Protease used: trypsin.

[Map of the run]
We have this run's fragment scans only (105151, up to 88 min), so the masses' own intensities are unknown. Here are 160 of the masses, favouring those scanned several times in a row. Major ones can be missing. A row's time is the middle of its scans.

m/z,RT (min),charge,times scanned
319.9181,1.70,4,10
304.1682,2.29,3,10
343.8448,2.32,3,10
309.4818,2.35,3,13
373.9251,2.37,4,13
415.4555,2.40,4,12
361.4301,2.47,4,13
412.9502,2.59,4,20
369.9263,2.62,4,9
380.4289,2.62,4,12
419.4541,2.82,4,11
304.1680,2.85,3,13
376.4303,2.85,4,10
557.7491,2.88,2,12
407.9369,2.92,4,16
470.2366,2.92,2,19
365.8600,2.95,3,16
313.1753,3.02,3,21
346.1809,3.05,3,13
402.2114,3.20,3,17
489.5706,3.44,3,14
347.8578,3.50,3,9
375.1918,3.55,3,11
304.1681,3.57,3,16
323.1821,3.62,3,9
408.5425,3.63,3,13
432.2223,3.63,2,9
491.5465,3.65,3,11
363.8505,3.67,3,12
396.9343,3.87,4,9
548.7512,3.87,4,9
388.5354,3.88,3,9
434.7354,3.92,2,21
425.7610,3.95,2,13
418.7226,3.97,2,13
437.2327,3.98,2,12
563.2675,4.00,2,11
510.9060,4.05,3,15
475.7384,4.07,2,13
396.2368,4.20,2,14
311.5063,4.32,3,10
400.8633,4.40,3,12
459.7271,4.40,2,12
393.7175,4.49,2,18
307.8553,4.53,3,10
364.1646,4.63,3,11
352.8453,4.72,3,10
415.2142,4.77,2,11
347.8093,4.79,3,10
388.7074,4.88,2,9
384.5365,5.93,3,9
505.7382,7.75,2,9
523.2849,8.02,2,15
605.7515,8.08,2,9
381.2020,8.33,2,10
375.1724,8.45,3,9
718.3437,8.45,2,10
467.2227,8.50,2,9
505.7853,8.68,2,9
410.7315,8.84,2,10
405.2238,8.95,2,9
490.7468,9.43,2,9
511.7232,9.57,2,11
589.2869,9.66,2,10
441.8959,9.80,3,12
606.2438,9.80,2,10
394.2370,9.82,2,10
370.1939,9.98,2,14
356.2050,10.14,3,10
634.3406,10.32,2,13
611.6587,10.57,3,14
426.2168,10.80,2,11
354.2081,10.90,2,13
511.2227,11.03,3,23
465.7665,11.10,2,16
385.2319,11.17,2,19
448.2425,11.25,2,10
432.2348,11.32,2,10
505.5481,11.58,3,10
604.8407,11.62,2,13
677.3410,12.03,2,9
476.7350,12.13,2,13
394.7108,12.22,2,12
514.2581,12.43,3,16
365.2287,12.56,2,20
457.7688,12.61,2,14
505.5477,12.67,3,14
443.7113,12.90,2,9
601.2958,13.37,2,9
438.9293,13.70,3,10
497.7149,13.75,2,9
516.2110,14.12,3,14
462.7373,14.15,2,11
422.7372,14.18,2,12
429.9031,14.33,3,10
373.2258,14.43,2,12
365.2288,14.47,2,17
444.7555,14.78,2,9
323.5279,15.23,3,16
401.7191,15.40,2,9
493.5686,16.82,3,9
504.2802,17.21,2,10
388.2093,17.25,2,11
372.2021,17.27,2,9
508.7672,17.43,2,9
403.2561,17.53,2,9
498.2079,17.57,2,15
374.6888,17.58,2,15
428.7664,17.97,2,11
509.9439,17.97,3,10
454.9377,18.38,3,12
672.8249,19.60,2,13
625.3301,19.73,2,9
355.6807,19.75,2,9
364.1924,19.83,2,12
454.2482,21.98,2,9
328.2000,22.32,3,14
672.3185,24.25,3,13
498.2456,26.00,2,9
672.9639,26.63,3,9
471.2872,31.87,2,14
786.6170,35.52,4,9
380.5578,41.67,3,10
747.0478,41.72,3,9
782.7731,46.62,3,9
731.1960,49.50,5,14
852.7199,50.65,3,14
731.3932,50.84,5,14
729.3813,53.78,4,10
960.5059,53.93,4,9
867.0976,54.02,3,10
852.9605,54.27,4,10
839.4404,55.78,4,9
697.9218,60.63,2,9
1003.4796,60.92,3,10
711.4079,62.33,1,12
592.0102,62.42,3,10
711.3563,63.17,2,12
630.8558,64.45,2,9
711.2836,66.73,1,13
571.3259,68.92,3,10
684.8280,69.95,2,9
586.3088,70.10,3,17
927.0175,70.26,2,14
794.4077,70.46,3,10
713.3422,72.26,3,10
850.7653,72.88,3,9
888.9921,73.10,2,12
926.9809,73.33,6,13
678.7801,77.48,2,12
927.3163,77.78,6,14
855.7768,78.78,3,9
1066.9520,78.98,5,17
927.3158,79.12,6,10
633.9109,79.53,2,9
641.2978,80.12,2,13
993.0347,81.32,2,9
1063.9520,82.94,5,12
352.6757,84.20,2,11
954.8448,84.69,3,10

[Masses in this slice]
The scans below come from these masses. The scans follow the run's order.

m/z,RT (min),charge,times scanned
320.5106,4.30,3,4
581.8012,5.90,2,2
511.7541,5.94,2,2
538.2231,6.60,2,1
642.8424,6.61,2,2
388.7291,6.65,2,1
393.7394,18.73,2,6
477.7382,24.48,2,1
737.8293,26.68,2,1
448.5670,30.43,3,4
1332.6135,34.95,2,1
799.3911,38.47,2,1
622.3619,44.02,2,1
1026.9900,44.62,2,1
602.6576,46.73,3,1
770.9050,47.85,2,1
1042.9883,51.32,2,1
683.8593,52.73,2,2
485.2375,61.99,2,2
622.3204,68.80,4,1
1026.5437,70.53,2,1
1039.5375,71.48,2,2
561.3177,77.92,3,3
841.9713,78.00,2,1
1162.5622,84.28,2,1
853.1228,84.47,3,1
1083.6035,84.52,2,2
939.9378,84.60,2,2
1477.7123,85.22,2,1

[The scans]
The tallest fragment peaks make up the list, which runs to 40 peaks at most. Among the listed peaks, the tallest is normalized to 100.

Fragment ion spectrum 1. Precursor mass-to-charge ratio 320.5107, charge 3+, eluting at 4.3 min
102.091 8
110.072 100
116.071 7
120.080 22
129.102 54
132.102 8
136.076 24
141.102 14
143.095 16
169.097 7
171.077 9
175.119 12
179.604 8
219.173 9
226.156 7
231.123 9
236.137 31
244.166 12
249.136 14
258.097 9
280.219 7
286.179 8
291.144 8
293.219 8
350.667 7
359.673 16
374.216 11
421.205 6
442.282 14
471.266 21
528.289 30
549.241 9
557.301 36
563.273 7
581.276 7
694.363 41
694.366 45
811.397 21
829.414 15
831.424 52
Proposed peptides:
1) KHHDRPGL [very strong]
Identified fragments: immonium H (110.07) | y1 (132.10) | b2-NH3 (249.14) | y3 (286.18) | y4 (442.28) | y5 (557.30) | y6 (694.36) | b7-NH3 (811.40) | y7 (831.42)

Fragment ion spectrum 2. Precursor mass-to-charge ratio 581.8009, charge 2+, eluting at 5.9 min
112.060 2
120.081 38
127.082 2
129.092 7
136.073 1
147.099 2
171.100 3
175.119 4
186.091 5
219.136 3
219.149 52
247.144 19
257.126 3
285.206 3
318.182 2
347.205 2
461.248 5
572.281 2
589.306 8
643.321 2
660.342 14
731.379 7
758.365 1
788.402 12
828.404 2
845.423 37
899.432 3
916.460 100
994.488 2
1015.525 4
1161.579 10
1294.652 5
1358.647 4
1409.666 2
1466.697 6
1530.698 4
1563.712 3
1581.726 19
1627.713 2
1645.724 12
Proposed peptides:
1) FVAGGAAQNTAR [very strong]
Identified fragments: immonium F (120.08) | y1 (175.12) | a2 (219.15) | b2 (247.14) | internal AGGA (257.13) | b3 (318.18) | y3 (347.21) | y4 (461.25) | y5-NH3 (572.28) | y5 (589.31) | y6-NH3 (643.32) | y6 (660.34) | y7 (731.38) | y8 (788.40) | y9-NH3 (828.40) | y9 (845.42) | b10-H2O (899.43) | y10 (916.46) | y11 (1015.53)

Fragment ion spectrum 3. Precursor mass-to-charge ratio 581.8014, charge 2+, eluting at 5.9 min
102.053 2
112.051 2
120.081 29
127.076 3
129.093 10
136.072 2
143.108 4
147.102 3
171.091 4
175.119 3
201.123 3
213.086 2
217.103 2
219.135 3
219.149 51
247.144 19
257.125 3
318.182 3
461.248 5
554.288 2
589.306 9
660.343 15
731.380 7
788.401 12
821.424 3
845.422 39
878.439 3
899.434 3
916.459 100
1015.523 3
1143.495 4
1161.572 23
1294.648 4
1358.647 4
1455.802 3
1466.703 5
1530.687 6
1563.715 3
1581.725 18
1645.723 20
The same precursor as scan 2 and at about the same time. The peaks in common include scan 2's y4, y5, y6, y7, y8, y9, y10 and y11.
Proposed peptides:
1) FVAGGAAQNTAR [very strong]
Identified fragments: immonium F (120.08) | y1 (175.12) | a2 (219.15) | b2 (247.14) | internal AGGA (257.13) | b3 (318.18) | y4 (461.25) | y5 (589.31) | y6 (660.34) | y7 (731.38) | y8 (788.40) | y9 (845.42) | b10-H2O (899.43) | y10 (916.46) | y11 (1015.52)

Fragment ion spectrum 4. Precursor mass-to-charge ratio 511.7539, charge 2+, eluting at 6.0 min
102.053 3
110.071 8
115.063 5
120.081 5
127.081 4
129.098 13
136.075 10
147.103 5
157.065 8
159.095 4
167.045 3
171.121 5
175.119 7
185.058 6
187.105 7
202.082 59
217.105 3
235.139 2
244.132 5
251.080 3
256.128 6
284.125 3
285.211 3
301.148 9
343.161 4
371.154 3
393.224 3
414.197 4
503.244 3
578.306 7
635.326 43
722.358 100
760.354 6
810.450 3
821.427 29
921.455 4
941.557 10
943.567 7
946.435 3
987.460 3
Proposed peptides:
1) SNVSGGQAFR [very strong]
Identified fragments: immonium F (120.08) | y1 (175.12) | b2-NH3 (185.06) | b2 (202.08) | internal VSG (244.13) | b3-NH3 (284.13) | b3 (301.15) | b4-NH3 (371.15) | y3 (393.22) | precursor-NH3^2+ (503.24) | y5 (578.31) | y6 (635.33) | y7 (722.36) | y8 (821.43)

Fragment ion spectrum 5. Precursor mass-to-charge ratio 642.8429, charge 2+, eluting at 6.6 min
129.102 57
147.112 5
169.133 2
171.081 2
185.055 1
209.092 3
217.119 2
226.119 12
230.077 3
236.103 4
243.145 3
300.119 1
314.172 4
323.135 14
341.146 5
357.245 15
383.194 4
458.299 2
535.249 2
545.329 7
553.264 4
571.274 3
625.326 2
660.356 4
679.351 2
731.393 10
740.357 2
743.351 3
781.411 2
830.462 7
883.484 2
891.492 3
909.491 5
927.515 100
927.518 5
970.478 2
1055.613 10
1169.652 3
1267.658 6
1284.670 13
Proposed peptides:
1) DNKPVADSTPLK [very strong]
Identified fragments: y1-H2O (129.10) | y1 (147.11) | b2 (230.08) | internal NK (243.15) | b3-NH3 (341.15) | internal PVAD (383.19) | y4 (458.30) | y5 (545.33) | internal PVADST (571.27) | b6 (625.33) | y6 (660.36) | y7 (731.39) | b7 (740.36) | y8 (830.46) | y9 (927.52) | y10 (1055.61) | y11 (1169.65)

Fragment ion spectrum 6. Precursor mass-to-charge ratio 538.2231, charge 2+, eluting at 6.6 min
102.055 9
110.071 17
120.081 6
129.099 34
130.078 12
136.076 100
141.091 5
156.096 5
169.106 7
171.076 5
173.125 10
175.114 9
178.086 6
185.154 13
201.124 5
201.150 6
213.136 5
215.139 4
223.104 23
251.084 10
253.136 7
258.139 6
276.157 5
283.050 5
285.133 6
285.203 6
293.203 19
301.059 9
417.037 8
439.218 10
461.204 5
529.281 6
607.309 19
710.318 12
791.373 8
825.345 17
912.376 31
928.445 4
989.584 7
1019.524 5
Proposed peptides:
1) YSDCPAYEK [very strong]
Identified fragments: immonium E (102.06) | immonium Y (136.08) | y2 (276.16) | y3 (439.22) | internal PAYE (461.20) | y5 (607.31) | y6 (710.32) | y7 (825.35) | y8 (912.38)

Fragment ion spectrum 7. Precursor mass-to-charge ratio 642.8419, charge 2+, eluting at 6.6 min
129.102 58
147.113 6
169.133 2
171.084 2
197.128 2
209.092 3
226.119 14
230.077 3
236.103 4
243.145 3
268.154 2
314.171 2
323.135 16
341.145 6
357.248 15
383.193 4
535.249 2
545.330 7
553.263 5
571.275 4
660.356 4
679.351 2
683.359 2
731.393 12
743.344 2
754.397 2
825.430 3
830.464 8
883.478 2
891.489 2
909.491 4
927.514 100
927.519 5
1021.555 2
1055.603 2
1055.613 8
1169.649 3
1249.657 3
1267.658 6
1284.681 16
Same precursor as scan 5 and at about the same time. Recurring here: that scan's y1, y5, y6, y7, y8, y9, y10 and y11.
Proposed peptides:
1) DNKPVADSTPLK [very strong]
Identified fragments: y1-H2O (129.10) | y1 (147.11) | internal PV-CO (169.13) | internal PV (197.13) | b2 (230.08) | internal NK (243.15) | b3-NH3 (341.15) | y3 (357.25) | internal PVAD (383.19) | y5 (545.33) | internal PVADST (571.28) | y6 (660.36) | y7 (731.39) | y8 (830.46) | y9-H2O (909.49) | y9 (927.51) | y10 (1055.61) | y11 (1169.65) | precursor (1284.68)

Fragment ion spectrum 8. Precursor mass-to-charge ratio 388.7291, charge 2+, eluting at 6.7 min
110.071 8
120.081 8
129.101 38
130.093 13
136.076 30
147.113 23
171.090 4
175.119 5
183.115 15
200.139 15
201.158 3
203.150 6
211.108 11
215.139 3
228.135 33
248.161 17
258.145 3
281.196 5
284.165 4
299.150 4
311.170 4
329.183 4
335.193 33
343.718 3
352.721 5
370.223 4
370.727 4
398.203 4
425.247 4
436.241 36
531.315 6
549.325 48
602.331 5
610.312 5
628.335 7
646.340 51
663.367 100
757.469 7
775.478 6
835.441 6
Proposed peptides:
1) INLTSTK [very strong]
Identified fragments: y1-H2O (129.10) | y1 (147.11) | a2 (200.14) | b2-NH3 (211.11) | internal LT (215.14) | b2 (228.14) | y2 (248.16) | internal NLT-H2O (311.17) | internal NLT (329.18) | y3 (335.19) | y4 (436.24) | y5-H2O (531.32) | y5 (549.33) | y6-NH3 (646.34) | y6 (663.37)

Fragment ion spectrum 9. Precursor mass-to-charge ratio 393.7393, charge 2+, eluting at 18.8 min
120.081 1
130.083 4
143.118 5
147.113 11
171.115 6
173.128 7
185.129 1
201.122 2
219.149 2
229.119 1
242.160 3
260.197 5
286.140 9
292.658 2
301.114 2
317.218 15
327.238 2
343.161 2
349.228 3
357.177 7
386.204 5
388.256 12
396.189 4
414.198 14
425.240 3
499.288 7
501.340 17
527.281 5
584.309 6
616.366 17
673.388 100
Proposed peptides:
1) IGDLAGIK [very strong]
Identified fragments: a2 (143.12) | y1 (147.11) | b2 (171.12) | internal LA (185.13) | internal DL-CO (201.12) | internal DL (229.12) | y2 (260.20) | b3 (286.14) | y3 (317.22) | internal GDLA (357.18) | y4 (388.26) | a6 (499.29) | y5 (501.34) | b6 (527.28) | y6 (616.37) | y7 (673.39)

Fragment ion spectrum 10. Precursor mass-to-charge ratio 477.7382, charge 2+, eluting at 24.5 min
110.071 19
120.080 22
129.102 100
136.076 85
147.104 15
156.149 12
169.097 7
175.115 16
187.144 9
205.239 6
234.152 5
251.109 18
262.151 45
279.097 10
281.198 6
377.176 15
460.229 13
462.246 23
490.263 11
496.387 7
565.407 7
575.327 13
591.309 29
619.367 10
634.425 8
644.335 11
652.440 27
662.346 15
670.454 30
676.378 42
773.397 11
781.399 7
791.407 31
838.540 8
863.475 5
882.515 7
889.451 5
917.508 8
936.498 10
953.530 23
Proposed peptides:
1) YDTITWR [strong]
Identified fragments: immonium Y (136.08) | b2 (279.10) | y3 (462.25) | y4 (575.33) | y5 (676.38) | y6-H2O (773.40) | y6 (791.41)

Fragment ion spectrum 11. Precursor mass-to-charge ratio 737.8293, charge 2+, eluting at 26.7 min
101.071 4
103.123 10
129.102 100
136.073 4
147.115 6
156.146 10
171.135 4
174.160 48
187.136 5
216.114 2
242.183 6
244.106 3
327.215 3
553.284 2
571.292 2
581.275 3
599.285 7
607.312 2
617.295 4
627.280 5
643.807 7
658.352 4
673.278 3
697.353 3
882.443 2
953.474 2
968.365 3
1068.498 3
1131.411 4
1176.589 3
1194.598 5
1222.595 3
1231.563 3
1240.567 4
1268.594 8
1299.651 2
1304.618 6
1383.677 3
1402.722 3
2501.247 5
Proposed peptides:
1) GWYDANASNTTFK [strong]
Identified fragments: y1-H2O (129.10) | immonium Y (136.07) | y1 (147.12) | a2 (216.11) | b2 (244.11) | y6 (697.35) | y8 (882.44) | y9 (953.47) | y10 (1068.50) | y11 (1231.56)

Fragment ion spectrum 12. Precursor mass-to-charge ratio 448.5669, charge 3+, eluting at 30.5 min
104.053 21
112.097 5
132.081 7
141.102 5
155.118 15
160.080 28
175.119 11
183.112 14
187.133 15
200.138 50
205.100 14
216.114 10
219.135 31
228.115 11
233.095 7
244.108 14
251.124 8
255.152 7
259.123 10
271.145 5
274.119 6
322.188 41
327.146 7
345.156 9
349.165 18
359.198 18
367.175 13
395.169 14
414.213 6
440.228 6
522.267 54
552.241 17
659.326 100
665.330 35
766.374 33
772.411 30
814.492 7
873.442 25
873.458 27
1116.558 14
Proposed peptides:
1) NLGWTIHYSPR [very strong]
Identified fragments: y1 (175.12) | a2 (200.14) | internal GWT-H2O (327.15) | internal GWT (345.16) | internal IHY (414.21) | y4 (522.27) | y5 (659.33) | y6 (772.41) | y7 (873.46) | y9 (1116.56)

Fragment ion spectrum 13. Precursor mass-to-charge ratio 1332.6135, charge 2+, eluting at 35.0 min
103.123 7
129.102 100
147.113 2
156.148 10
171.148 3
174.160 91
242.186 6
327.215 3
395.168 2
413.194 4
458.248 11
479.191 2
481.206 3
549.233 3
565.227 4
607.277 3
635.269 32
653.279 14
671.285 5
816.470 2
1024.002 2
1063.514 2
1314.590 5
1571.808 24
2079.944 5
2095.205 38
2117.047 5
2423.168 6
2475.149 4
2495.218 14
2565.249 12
Proposed peptides: unknown

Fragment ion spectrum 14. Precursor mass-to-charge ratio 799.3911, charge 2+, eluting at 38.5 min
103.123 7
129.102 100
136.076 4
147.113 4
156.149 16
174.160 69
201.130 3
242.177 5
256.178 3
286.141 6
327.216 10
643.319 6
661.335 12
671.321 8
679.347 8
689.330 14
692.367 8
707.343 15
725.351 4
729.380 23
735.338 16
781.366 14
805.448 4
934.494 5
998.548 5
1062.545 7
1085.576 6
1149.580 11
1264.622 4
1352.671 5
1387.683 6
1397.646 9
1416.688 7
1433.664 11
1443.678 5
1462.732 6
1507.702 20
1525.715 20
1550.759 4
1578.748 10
Proposed peptides:
1) IDGYSGAELGELM[Oxidation]VK [strong]
Identified fragments: y1-H2O (129.10) | immonium Y (136.08) | y1 (147.11) | b3 (286.14) | y6 (692.37) | y7 (805.45) | y8 (934.49) | y10-CH4SO (998.55) | y10 (1062.55) | y11-CH4SO (1085.58) | y11 (1149.58) | b14-H2O (1433.66)

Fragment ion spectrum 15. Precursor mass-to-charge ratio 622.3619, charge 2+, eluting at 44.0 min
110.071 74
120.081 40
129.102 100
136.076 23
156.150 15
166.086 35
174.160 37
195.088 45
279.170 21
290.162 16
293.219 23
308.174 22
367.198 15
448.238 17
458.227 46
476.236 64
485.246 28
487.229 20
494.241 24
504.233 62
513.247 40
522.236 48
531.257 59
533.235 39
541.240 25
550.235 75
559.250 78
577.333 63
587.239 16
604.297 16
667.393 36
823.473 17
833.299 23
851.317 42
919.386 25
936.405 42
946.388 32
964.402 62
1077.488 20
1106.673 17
Proposed peptides:
1) HGIIFVPLGYK [very strong]
Identified fragments: immonium H (110.07) | immonium F (120.08) | y1-H2O (129.10) | immonium Y (136.08) | b2 (195.09) | b3-H2O (290.16) | b3 (308.17) | y3 (367.20) | y5 (577.33) | b6 (667.39) | y7 (823.47) | y10 (1106.67)

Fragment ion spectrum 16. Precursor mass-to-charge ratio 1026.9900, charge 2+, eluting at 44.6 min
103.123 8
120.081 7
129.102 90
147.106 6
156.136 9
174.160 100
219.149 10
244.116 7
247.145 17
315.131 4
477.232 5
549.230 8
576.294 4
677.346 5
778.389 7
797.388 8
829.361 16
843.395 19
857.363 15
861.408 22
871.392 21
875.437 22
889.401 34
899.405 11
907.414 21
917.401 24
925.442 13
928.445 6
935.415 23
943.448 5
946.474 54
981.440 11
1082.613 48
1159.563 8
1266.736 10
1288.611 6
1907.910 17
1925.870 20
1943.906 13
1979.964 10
Proposed peptides:
1) VFVESSNESFFTTVDSQK as its M+2 isotope [strong]
Identified fragments: immonium F (120.08) | y1-H2O (129.10) | a2 (219.15) | b2 (247.15) | y4 (477.23) | y5 (576.29) | y6 (677.35) | y7 (778.39) | y10 (1159.56) | y11 (1288.61)

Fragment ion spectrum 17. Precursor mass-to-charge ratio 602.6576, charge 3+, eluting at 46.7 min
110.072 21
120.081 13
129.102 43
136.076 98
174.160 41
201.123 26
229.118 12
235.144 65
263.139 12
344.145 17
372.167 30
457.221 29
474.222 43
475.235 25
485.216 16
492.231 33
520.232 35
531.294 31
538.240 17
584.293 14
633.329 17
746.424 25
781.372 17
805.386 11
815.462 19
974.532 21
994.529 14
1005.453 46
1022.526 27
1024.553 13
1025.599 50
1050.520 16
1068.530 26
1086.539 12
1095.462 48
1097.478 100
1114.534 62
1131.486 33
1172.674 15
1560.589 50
Proposed peptides:
1) YVYAHFPINVNVIEK [moderate]
Identified fragments: immonium H (110.07) | immonium F (120.08) | y1-H2O (129.10) | immonium Y (136.08) | a2 (235.14) | b2 (263.14) | internal YAH (372.17) | b6 (781.37) | y7 (815.46) | y9 (1025.60) | y10 (1172.67)

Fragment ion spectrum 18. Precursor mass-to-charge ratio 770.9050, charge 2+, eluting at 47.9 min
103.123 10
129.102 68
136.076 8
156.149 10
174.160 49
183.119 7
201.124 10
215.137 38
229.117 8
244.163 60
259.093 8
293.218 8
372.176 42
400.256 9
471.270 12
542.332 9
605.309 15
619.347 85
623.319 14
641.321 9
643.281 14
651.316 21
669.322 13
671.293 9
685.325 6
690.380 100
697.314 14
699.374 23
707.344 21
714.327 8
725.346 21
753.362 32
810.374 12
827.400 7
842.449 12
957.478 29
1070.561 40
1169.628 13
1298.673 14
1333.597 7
Proposed peptides:
1) LEEVLDNWAAGVPK [very strong]
Identified fragments: y1-H2O (129.10) | a2 (215.14) | y2 (244.16) | b3 (372.18) | y4 (400.26) | y6 (542.33) | y12-NH3^2+ (641.32) | y8 (842.45) | y9 (957.48) | y10 (1070.56) | y11 (1169.63) | y12 (1298.67)

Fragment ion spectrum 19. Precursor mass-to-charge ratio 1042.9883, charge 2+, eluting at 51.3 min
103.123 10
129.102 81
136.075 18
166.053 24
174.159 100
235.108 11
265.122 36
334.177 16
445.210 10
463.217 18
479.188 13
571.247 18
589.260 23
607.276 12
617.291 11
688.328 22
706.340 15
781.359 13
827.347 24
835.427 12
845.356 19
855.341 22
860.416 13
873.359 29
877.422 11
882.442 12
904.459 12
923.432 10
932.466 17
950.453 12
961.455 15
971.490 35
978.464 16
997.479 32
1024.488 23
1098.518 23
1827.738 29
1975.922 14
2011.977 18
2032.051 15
Proposed peptides:
1) SFVEVTEEGTEAAAATGAVVM[Oxidation] [strong]
Identified fragments: y1 (166.05) | b2 (235.11) | y2 (265.12) | b3 (334.18) | b4-H2O (445.21) | b4 (463.22)

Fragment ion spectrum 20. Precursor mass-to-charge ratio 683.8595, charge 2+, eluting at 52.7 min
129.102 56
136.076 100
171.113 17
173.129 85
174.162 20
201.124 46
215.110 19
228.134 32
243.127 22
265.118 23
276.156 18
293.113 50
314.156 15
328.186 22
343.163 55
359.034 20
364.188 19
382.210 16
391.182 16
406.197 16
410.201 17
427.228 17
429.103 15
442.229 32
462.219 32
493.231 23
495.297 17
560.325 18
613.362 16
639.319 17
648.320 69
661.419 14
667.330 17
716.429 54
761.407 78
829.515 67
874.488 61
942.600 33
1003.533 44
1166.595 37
Proposed peptides:
1) SLYEILSVADEK [very strong]
Identified fragments: y1-H2O (129.10) | immonium Y (136.08) | internal VA (171.11) | a2 (173.13) | b2 (201.12) | internal YE-CO (265.12) | y2 (276.16) | internal YE (293.11) | b3 (364.19) | y3 (391.18) | internal LYE (406.20) | y4 (462.22) | b4 (493.23) | y6 (648.32) | y7 (761.41) | y8 (874.49) | y9 (1003.53) | y10 (1166.60)

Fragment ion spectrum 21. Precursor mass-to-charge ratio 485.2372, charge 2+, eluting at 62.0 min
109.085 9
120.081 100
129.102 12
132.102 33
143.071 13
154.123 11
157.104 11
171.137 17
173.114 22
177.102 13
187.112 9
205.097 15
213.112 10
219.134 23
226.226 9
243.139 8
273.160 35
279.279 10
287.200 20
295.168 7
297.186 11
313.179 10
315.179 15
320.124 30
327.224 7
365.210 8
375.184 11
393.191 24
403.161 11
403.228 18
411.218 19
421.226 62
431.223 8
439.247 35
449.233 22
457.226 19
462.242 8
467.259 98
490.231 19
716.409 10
Proposed peptides:
1) FGDLGFNSL [very strong]
Identified fragments: immonium F (120.08) | y1 (132.10) | a2 (177.10) | b2 (205.10) | y2 (219.13) | b3 (320.12) | y4-H2O (462.24) | b5 (490.23)

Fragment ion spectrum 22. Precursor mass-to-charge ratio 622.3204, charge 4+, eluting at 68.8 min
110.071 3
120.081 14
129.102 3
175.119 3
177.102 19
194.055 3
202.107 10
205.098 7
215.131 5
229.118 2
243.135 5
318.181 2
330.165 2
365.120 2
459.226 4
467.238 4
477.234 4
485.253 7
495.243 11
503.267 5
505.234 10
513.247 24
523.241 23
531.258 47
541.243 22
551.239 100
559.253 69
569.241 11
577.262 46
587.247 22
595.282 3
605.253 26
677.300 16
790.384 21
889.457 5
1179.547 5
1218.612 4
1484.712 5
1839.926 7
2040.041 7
Proposed peptides:
1) GFLESILELHETDLVLSYHDR [very strong]
Identified fragments: immonium H (110.07) | immonium F (120.08) | y1 (175.12) | a2 (177.10) | b2 (205.10) | b3 (318.18) | y5 (677.30) | y6 (790.38) | y10 (1218.61) | y15 (1839.93) | y17 (2040.04)

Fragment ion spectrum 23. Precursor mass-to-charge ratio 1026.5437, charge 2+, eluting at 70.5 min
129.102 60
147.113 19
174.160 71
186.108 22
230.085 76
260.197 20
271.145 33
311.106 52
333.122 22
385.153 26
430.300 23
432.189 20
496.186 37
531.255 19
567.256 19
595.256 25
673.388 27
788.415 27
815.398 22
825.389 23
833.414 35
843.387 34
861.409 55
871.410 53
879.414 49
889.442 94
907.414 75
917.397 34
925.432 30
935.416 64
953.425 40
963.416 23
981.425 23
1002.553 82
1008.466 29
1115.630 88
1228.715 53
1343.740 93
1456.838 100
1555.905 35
Proposed peptides:
1) YM[Oxidation]GQVLDILLTDNEGIIK as its M+1 isotope [very strong]
Identified fragments: y1-H2O (129.10) | y1 (147.11) | y2 (260.20) | b2 (311.11) | internal M[Oxidation]GQ (333.12) | y4 (430.30) | b4-CH4SO (432.19) | b4 (496.19) | b5-CH4SO (531.26) | a5 (567.26) | b5 (595.26) | y6 (673.39) | y7 (788.42) | y9 (1002.55) | y10 (1115.63) | y11 (1228.72) | y12 (1343.74) | y13 (1456.84) | y14 (1555.91)

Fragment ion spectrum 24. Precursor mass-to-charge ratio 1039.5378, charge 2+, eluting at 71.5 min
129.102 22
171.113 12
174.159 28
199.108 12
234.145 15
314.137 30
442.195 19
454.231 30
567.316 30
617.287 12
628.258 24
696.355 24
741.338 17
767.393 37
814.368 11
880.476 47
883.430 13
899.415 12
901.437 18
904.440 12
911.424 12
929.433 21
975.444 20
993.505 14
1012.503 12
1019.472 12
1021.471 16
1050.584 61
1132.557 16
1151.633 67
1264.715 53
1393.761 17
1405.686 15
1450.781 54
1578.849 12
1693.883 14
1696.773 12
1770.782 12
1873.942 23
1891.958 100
Proposed peptides:
1) VSPTDQGELTGILAELGYSK [very strong]
Identified fragments: y1-H2O (129.10) | internal GI (171.11) | internal PT (199.11) | y2 (234.15) | internal PTD (314.14) | internal PTDQ (442.20) | y4 (454.23) | y5 (567.32) | internal PTDQGE (628.26) | y6 (696.36) | y7 (767.39) | b8 (814.37) | y8 (880.48) | y10 (1050.58) | y11 (1151.63) | y12 (1264.72) | y13 (1393.76) | y14 (1450.78) | y15 (1578.85) | y16 (1693.88) | y18-H2O (1873.94) | y18 (1891.96)

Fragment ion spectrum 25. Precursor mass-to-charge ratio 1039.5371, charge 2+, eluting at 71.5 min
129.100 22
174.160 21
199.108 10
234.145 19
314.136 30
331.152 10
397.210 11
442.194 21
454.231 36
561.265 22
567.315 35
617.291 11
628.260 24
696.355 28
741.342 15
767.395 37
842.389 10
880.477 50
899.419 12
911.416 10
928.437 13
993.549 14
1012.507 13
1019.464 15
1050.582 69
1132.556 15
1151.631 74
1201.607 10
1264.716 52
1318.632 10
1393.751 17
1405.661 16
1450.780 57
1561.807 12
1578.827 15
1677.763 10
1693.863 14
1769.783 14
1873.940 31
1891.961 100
The same precursor as scan 24 and at about the same time. Recurring here: scan 24's y10, y11, y12, y13, y14, y15, y16 and y18.
Proposed peptides:
1) VSPTDQGELTGILAELGYSK [very strong]
Identified fragments: internal PT (199.11) | y2 (234.15) | internal PTD (314.14) | y3 (397.21) | internal PTDQ (442.19) | y4 (454.23) | y5 (567.32) | internal PTDQGE (628.26) | y6 (696.36) | y7 (767.40) | y8 (880.48) | y9 (993.55) | y10 (1050.58) | y11 (1151.63) | y12 (1264.72) | y13 (1393.75) | y14 (1450.78) | y15-NH3 (1561.81) | y15 (1578.83) | y16 (1693.86) | y18-H2O (1873.94) | y18 (1891.96)

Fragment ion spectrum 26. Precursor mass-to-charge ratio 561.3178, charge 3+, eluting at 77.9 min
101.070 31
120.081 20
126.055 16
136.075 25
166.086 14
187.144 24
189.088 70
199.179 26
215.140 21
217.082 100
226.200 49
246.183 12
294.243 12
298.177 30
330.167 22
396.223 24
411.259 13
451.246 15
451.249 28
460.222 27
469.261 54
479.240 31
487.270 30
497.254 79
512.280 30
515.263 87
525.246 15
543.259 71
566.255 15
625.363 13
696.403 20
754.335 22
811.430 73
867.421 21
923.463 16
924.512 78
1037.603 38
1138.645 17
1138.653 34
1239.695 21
Proposed peptides:
1) SEILTTLIDALHEVK [very strong]
Identified fragments: a2 (189.09) | b2 (217.08) | y2 (246.18) | b3 (330.17) | y4 (512.28) | y5 (625.36) | y6 (696.40) | y7 (811.43) | y8 (924.51) | y9 (1037.60) | y10 (1138.65) | y11 (1239.70)

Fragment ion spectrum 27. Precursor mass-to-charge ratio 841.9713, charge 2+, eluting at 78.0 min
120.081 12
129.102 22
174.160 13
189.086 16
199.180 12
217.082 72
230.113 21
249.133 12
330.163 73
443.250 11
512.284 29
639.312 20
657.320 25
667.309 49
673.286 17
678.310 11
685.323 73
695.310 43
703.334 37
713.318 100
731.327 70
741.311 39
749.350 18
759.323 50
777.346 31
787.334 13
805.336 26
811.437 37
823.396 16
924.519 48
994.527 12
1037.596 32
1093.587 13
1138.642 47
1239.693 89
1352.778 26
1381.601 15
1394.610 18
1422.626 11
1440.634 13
Proposed peptides:
1) SEILTTLIDALHEVK as its M+1 isotope [very strong]
Identified fragments: y1-H2O (129.10) | a2 (189.09) | b2 (217.08) | b3 (330.16) | b4 (443.25) | y4 (512.28) | y7 (811.44) | y8 (924.52) | y9 (1037.60) | y10 (1138.64) | y11 (1239.69) | y12 (1352.78)

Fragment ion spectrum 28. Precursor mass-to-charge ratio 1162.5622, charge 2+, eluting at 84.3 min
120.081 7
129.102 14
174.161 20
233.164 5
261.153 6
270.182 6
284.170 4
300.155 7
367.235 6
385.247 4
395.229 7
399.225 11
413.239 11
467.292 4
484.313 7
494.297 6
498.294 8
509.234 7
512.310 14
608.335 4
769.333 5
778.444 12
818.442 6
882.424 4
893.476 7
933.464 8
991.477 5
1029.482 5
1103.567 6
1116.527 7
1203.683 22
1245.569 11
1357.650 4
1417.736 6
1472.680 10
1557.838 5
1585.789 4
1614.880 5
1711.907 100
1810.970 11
Proposed peptides:
1) FLENSFINIESFLNEEYSK as its M+1 isotope [strong]
Identified fragments: immonium F (120.08) | y1-H2O (129.10) | a2 (233.16) | y4-NH3 (509.23) | y6 (769.33) | y7 (882.42) | y8 (1029.48) | y9 (1116.53) | y10 (1245.57) | y12 (1472.68) | y13 (1585.79)

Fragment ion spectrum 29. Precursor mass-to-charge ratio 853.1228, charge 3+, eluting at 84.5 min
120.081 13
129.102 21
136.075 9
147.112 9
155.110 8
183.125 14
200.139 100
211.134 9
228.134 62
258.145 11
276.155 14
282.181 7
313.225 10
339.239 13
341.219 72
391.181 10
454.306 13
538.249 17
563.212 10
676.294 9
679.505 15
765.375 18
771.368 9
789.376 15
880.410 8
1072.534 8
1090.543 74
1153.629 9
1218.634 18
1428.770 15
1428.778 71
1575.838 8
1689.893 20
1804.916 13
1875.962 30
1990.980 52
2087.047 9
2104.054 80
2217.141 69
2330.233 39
Proposed peptides:
1) NLLLLDADNFPIKPLDNIFDEK [very strong]
Identified fragments: immonium F (120.08) | y1-H2O (129.10) | y1 (147.11) | a2 (200.14) | b2 (228.13) | y2-H2O (258.15) | y2 (276.16) | a3 (313.23) | internal PIK (339.24) | b3 (341.22) | y3 (391.18) | b4 (454.31) | y4 (538.25) | y6 (765.38) | y7 (880.41) | y9-H2O (1072.53) | y9 (1090.54) | y10 (1218.63) | y12 (1428.77) | y13 (1575.84) | y14 (1689.89) | y15 (1804.92) | y16 (1875.96) | y17 (1990.98) | y18-NH3 (2087.05) | y18 (2104.05) | y19 (2217.14) | y20 (2330.23)

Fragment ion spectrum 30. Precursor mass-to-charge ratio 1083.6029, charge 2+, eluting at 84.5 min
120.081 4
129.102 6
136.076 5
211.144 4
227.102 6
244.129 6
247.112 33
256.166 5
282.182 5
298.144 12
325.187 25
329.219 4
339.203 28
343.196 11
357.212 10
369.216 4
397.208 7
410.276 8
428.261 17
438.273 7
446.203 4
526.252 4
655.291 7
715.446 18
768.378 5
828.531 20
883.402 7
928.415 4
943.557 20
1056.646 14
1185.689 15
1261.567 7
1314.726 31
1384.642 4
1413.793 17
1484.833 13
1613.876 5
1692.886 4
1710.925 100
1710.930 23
Proposed peptides:
1) VGVSIPEAVEEIDIGGVTLLR [very strong]
Identified fragments: a2 (129.10) | internal IP (211.14) | internal PE (227.10) | internal GVS (244.13) | b3 (256.17) | b4-H2O (325.19) | b4 (343.20) | internal GVSI (357.21) | internal PEAV (397.21) | b5-H2O (438.27) | internal PEAVE (526.25) | internal PEAVEE (655.29) | y7 (715.45) | y8 (828.53) | y9 (943.56) | y10 (1056.65) | y11 (1185.69) | y12 (1314.73) | y13 (1413.79) | y14 (1484.83) | y15 (1613.88) | y16 (1710.93)

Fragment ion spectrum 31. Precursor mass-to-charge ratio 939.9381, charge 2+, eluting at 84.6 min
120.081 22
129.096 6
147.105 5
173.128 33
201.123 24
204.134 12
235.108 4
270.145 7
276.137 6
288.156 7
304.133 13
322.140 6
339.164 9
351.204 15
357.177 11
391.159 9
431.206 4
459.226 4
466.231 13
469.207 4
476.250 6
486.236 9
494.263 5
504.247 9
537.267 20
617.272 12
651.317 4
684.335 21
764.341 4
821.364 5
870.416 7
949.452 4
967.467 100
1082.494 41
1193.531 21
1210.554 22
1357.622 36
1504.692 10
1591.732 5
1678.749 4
Proposed peptides:
1) SLSSFFQDPWFADFGK [very strong]
Identified fragments: immonium F (120.08) | a2 (173.13) | b2 (201.12) | y2 (204.13) | internal SF (235.11) | b3-H2O (270.15) | internal FQ (276.14) | b3 (288.16) | internal SSF (322.14) | y3 (351.20) | b4-H2O (357.18) | internal FQD (391.16) | internal PWF (431.21) | y4 (466.23) | internal SSFF (469.21) | b5-H2O (504.25) | y5 (537.27) | internal PWFAD (617.27) | b6-H2O (651.32) | y6 (684.34) | internal PWFADF (764.34) | y7 (870.42) | y8-H2O (949.45) | y8 (967.47) | y9 (1082.49) | y10-NH3 (1193.53) | y10 (1210.55) | y11 (1357.62) | y12 (1504.69) | y13 (1591.73) | y14 (1678.75)

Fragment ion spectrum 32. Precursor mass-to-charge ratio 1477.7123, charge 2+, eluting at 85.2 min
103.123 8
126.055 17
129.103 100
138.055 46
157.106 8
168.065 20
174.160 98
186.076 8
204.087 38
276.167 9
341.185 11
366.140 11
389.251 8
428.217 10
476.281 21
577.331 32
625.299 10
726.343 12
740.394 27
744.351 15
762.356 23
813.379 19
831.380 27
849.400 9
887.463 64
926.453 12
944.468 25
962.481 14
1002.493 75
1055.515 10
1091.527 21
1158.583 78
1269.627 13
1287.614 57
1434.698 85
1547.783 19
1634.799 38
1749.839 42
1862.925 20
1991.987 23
Proposed peptides:
1) ALSSSSQTSIEIDSLFEGVDFYTSITR as its M+1 isotope [strong]
Identified fragments: y2 (276.17) | b4-H2O (341.19) | y3 (389.25) | b5-H2O (428.22) | y4 (476.28) | y5 (577.33) | y6 (740.39) | b8-H2O (744.35) | b8 (762.36) | b9-H2O (831.38) | b9 (849.40) | y7 (887.46) | b10-H2O (944.47) | b10 (962.48) | y8 (1002.49) | b11 (1091.53) | y10 (1158.58) | y11-H2O (1269.63) | y11 (1287.61) | y12 (1434.70) | y13 (1547.78) | y14 (1634.80) | y15 (1749.84) | y16 (1862.93) | y17 (1991.99)

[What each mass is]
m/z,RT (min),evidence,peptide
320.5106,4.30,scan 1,KHHDRPGL
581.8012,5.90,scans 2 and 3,FVAGGAAQNTAR
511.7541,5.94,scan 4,SNVSGGQAFR
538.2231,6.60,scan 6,YSDCPAYEK
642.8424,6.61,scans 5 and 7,DNKPVADSTPLK
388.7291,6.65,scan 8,INLTSTK
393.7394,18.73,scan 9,IGDLAGIK
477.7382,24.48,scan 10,YDTITWR
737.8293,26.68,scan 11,GWYDANASNTTFK
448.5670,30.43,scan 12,NLGWTIHYSPR
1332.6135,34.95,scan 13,not assigned
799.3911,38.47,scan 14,IDGYSGAELGELM[Oxidation]VK
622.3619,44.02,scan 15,HGIIFVPLGYK
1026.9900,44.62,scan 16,VFVESSNESFFTTVDSQK as its M+2 isotope
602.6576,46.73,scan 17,YVYAHFPINVNVIEK (uncertain)
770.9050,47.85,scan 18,LEEVLDNWAAGVPK
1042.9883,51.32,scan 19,SFVEVTEEGTEAAAATGAVVM[Oxidation]
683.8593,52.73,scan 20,SLYEILSVADEK
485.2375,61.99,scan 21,FGDLGFNSL
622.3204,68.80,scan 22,GFLESILELHETDLVLSYHDR
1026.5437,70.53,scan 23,YM[Oxidation]GQVLDILLTDNEGIIK as its M+1 isotope
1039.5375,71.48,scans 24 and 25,VSPTDQGELTGILAELGYSK
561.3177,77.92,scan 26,SEILTTLIDALHEVK
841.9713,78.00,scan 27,SEILTTLIDALHEVK as its M+1 isotope
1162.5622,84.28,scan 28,FLENSFINIESFLNEEYSK as its M+1 isotope
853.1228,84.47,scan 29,NLLLLDADNFPIKPLDNIFDEK
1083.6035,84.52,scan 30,VGVSIPEAVEEIDIGGVTLLR
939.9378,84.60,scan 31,SLSSFFQDPWFADFGK
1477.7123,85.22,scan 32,ALSSSSQTSIEIDSLFEGVDFYTSITR as its M+1 isotope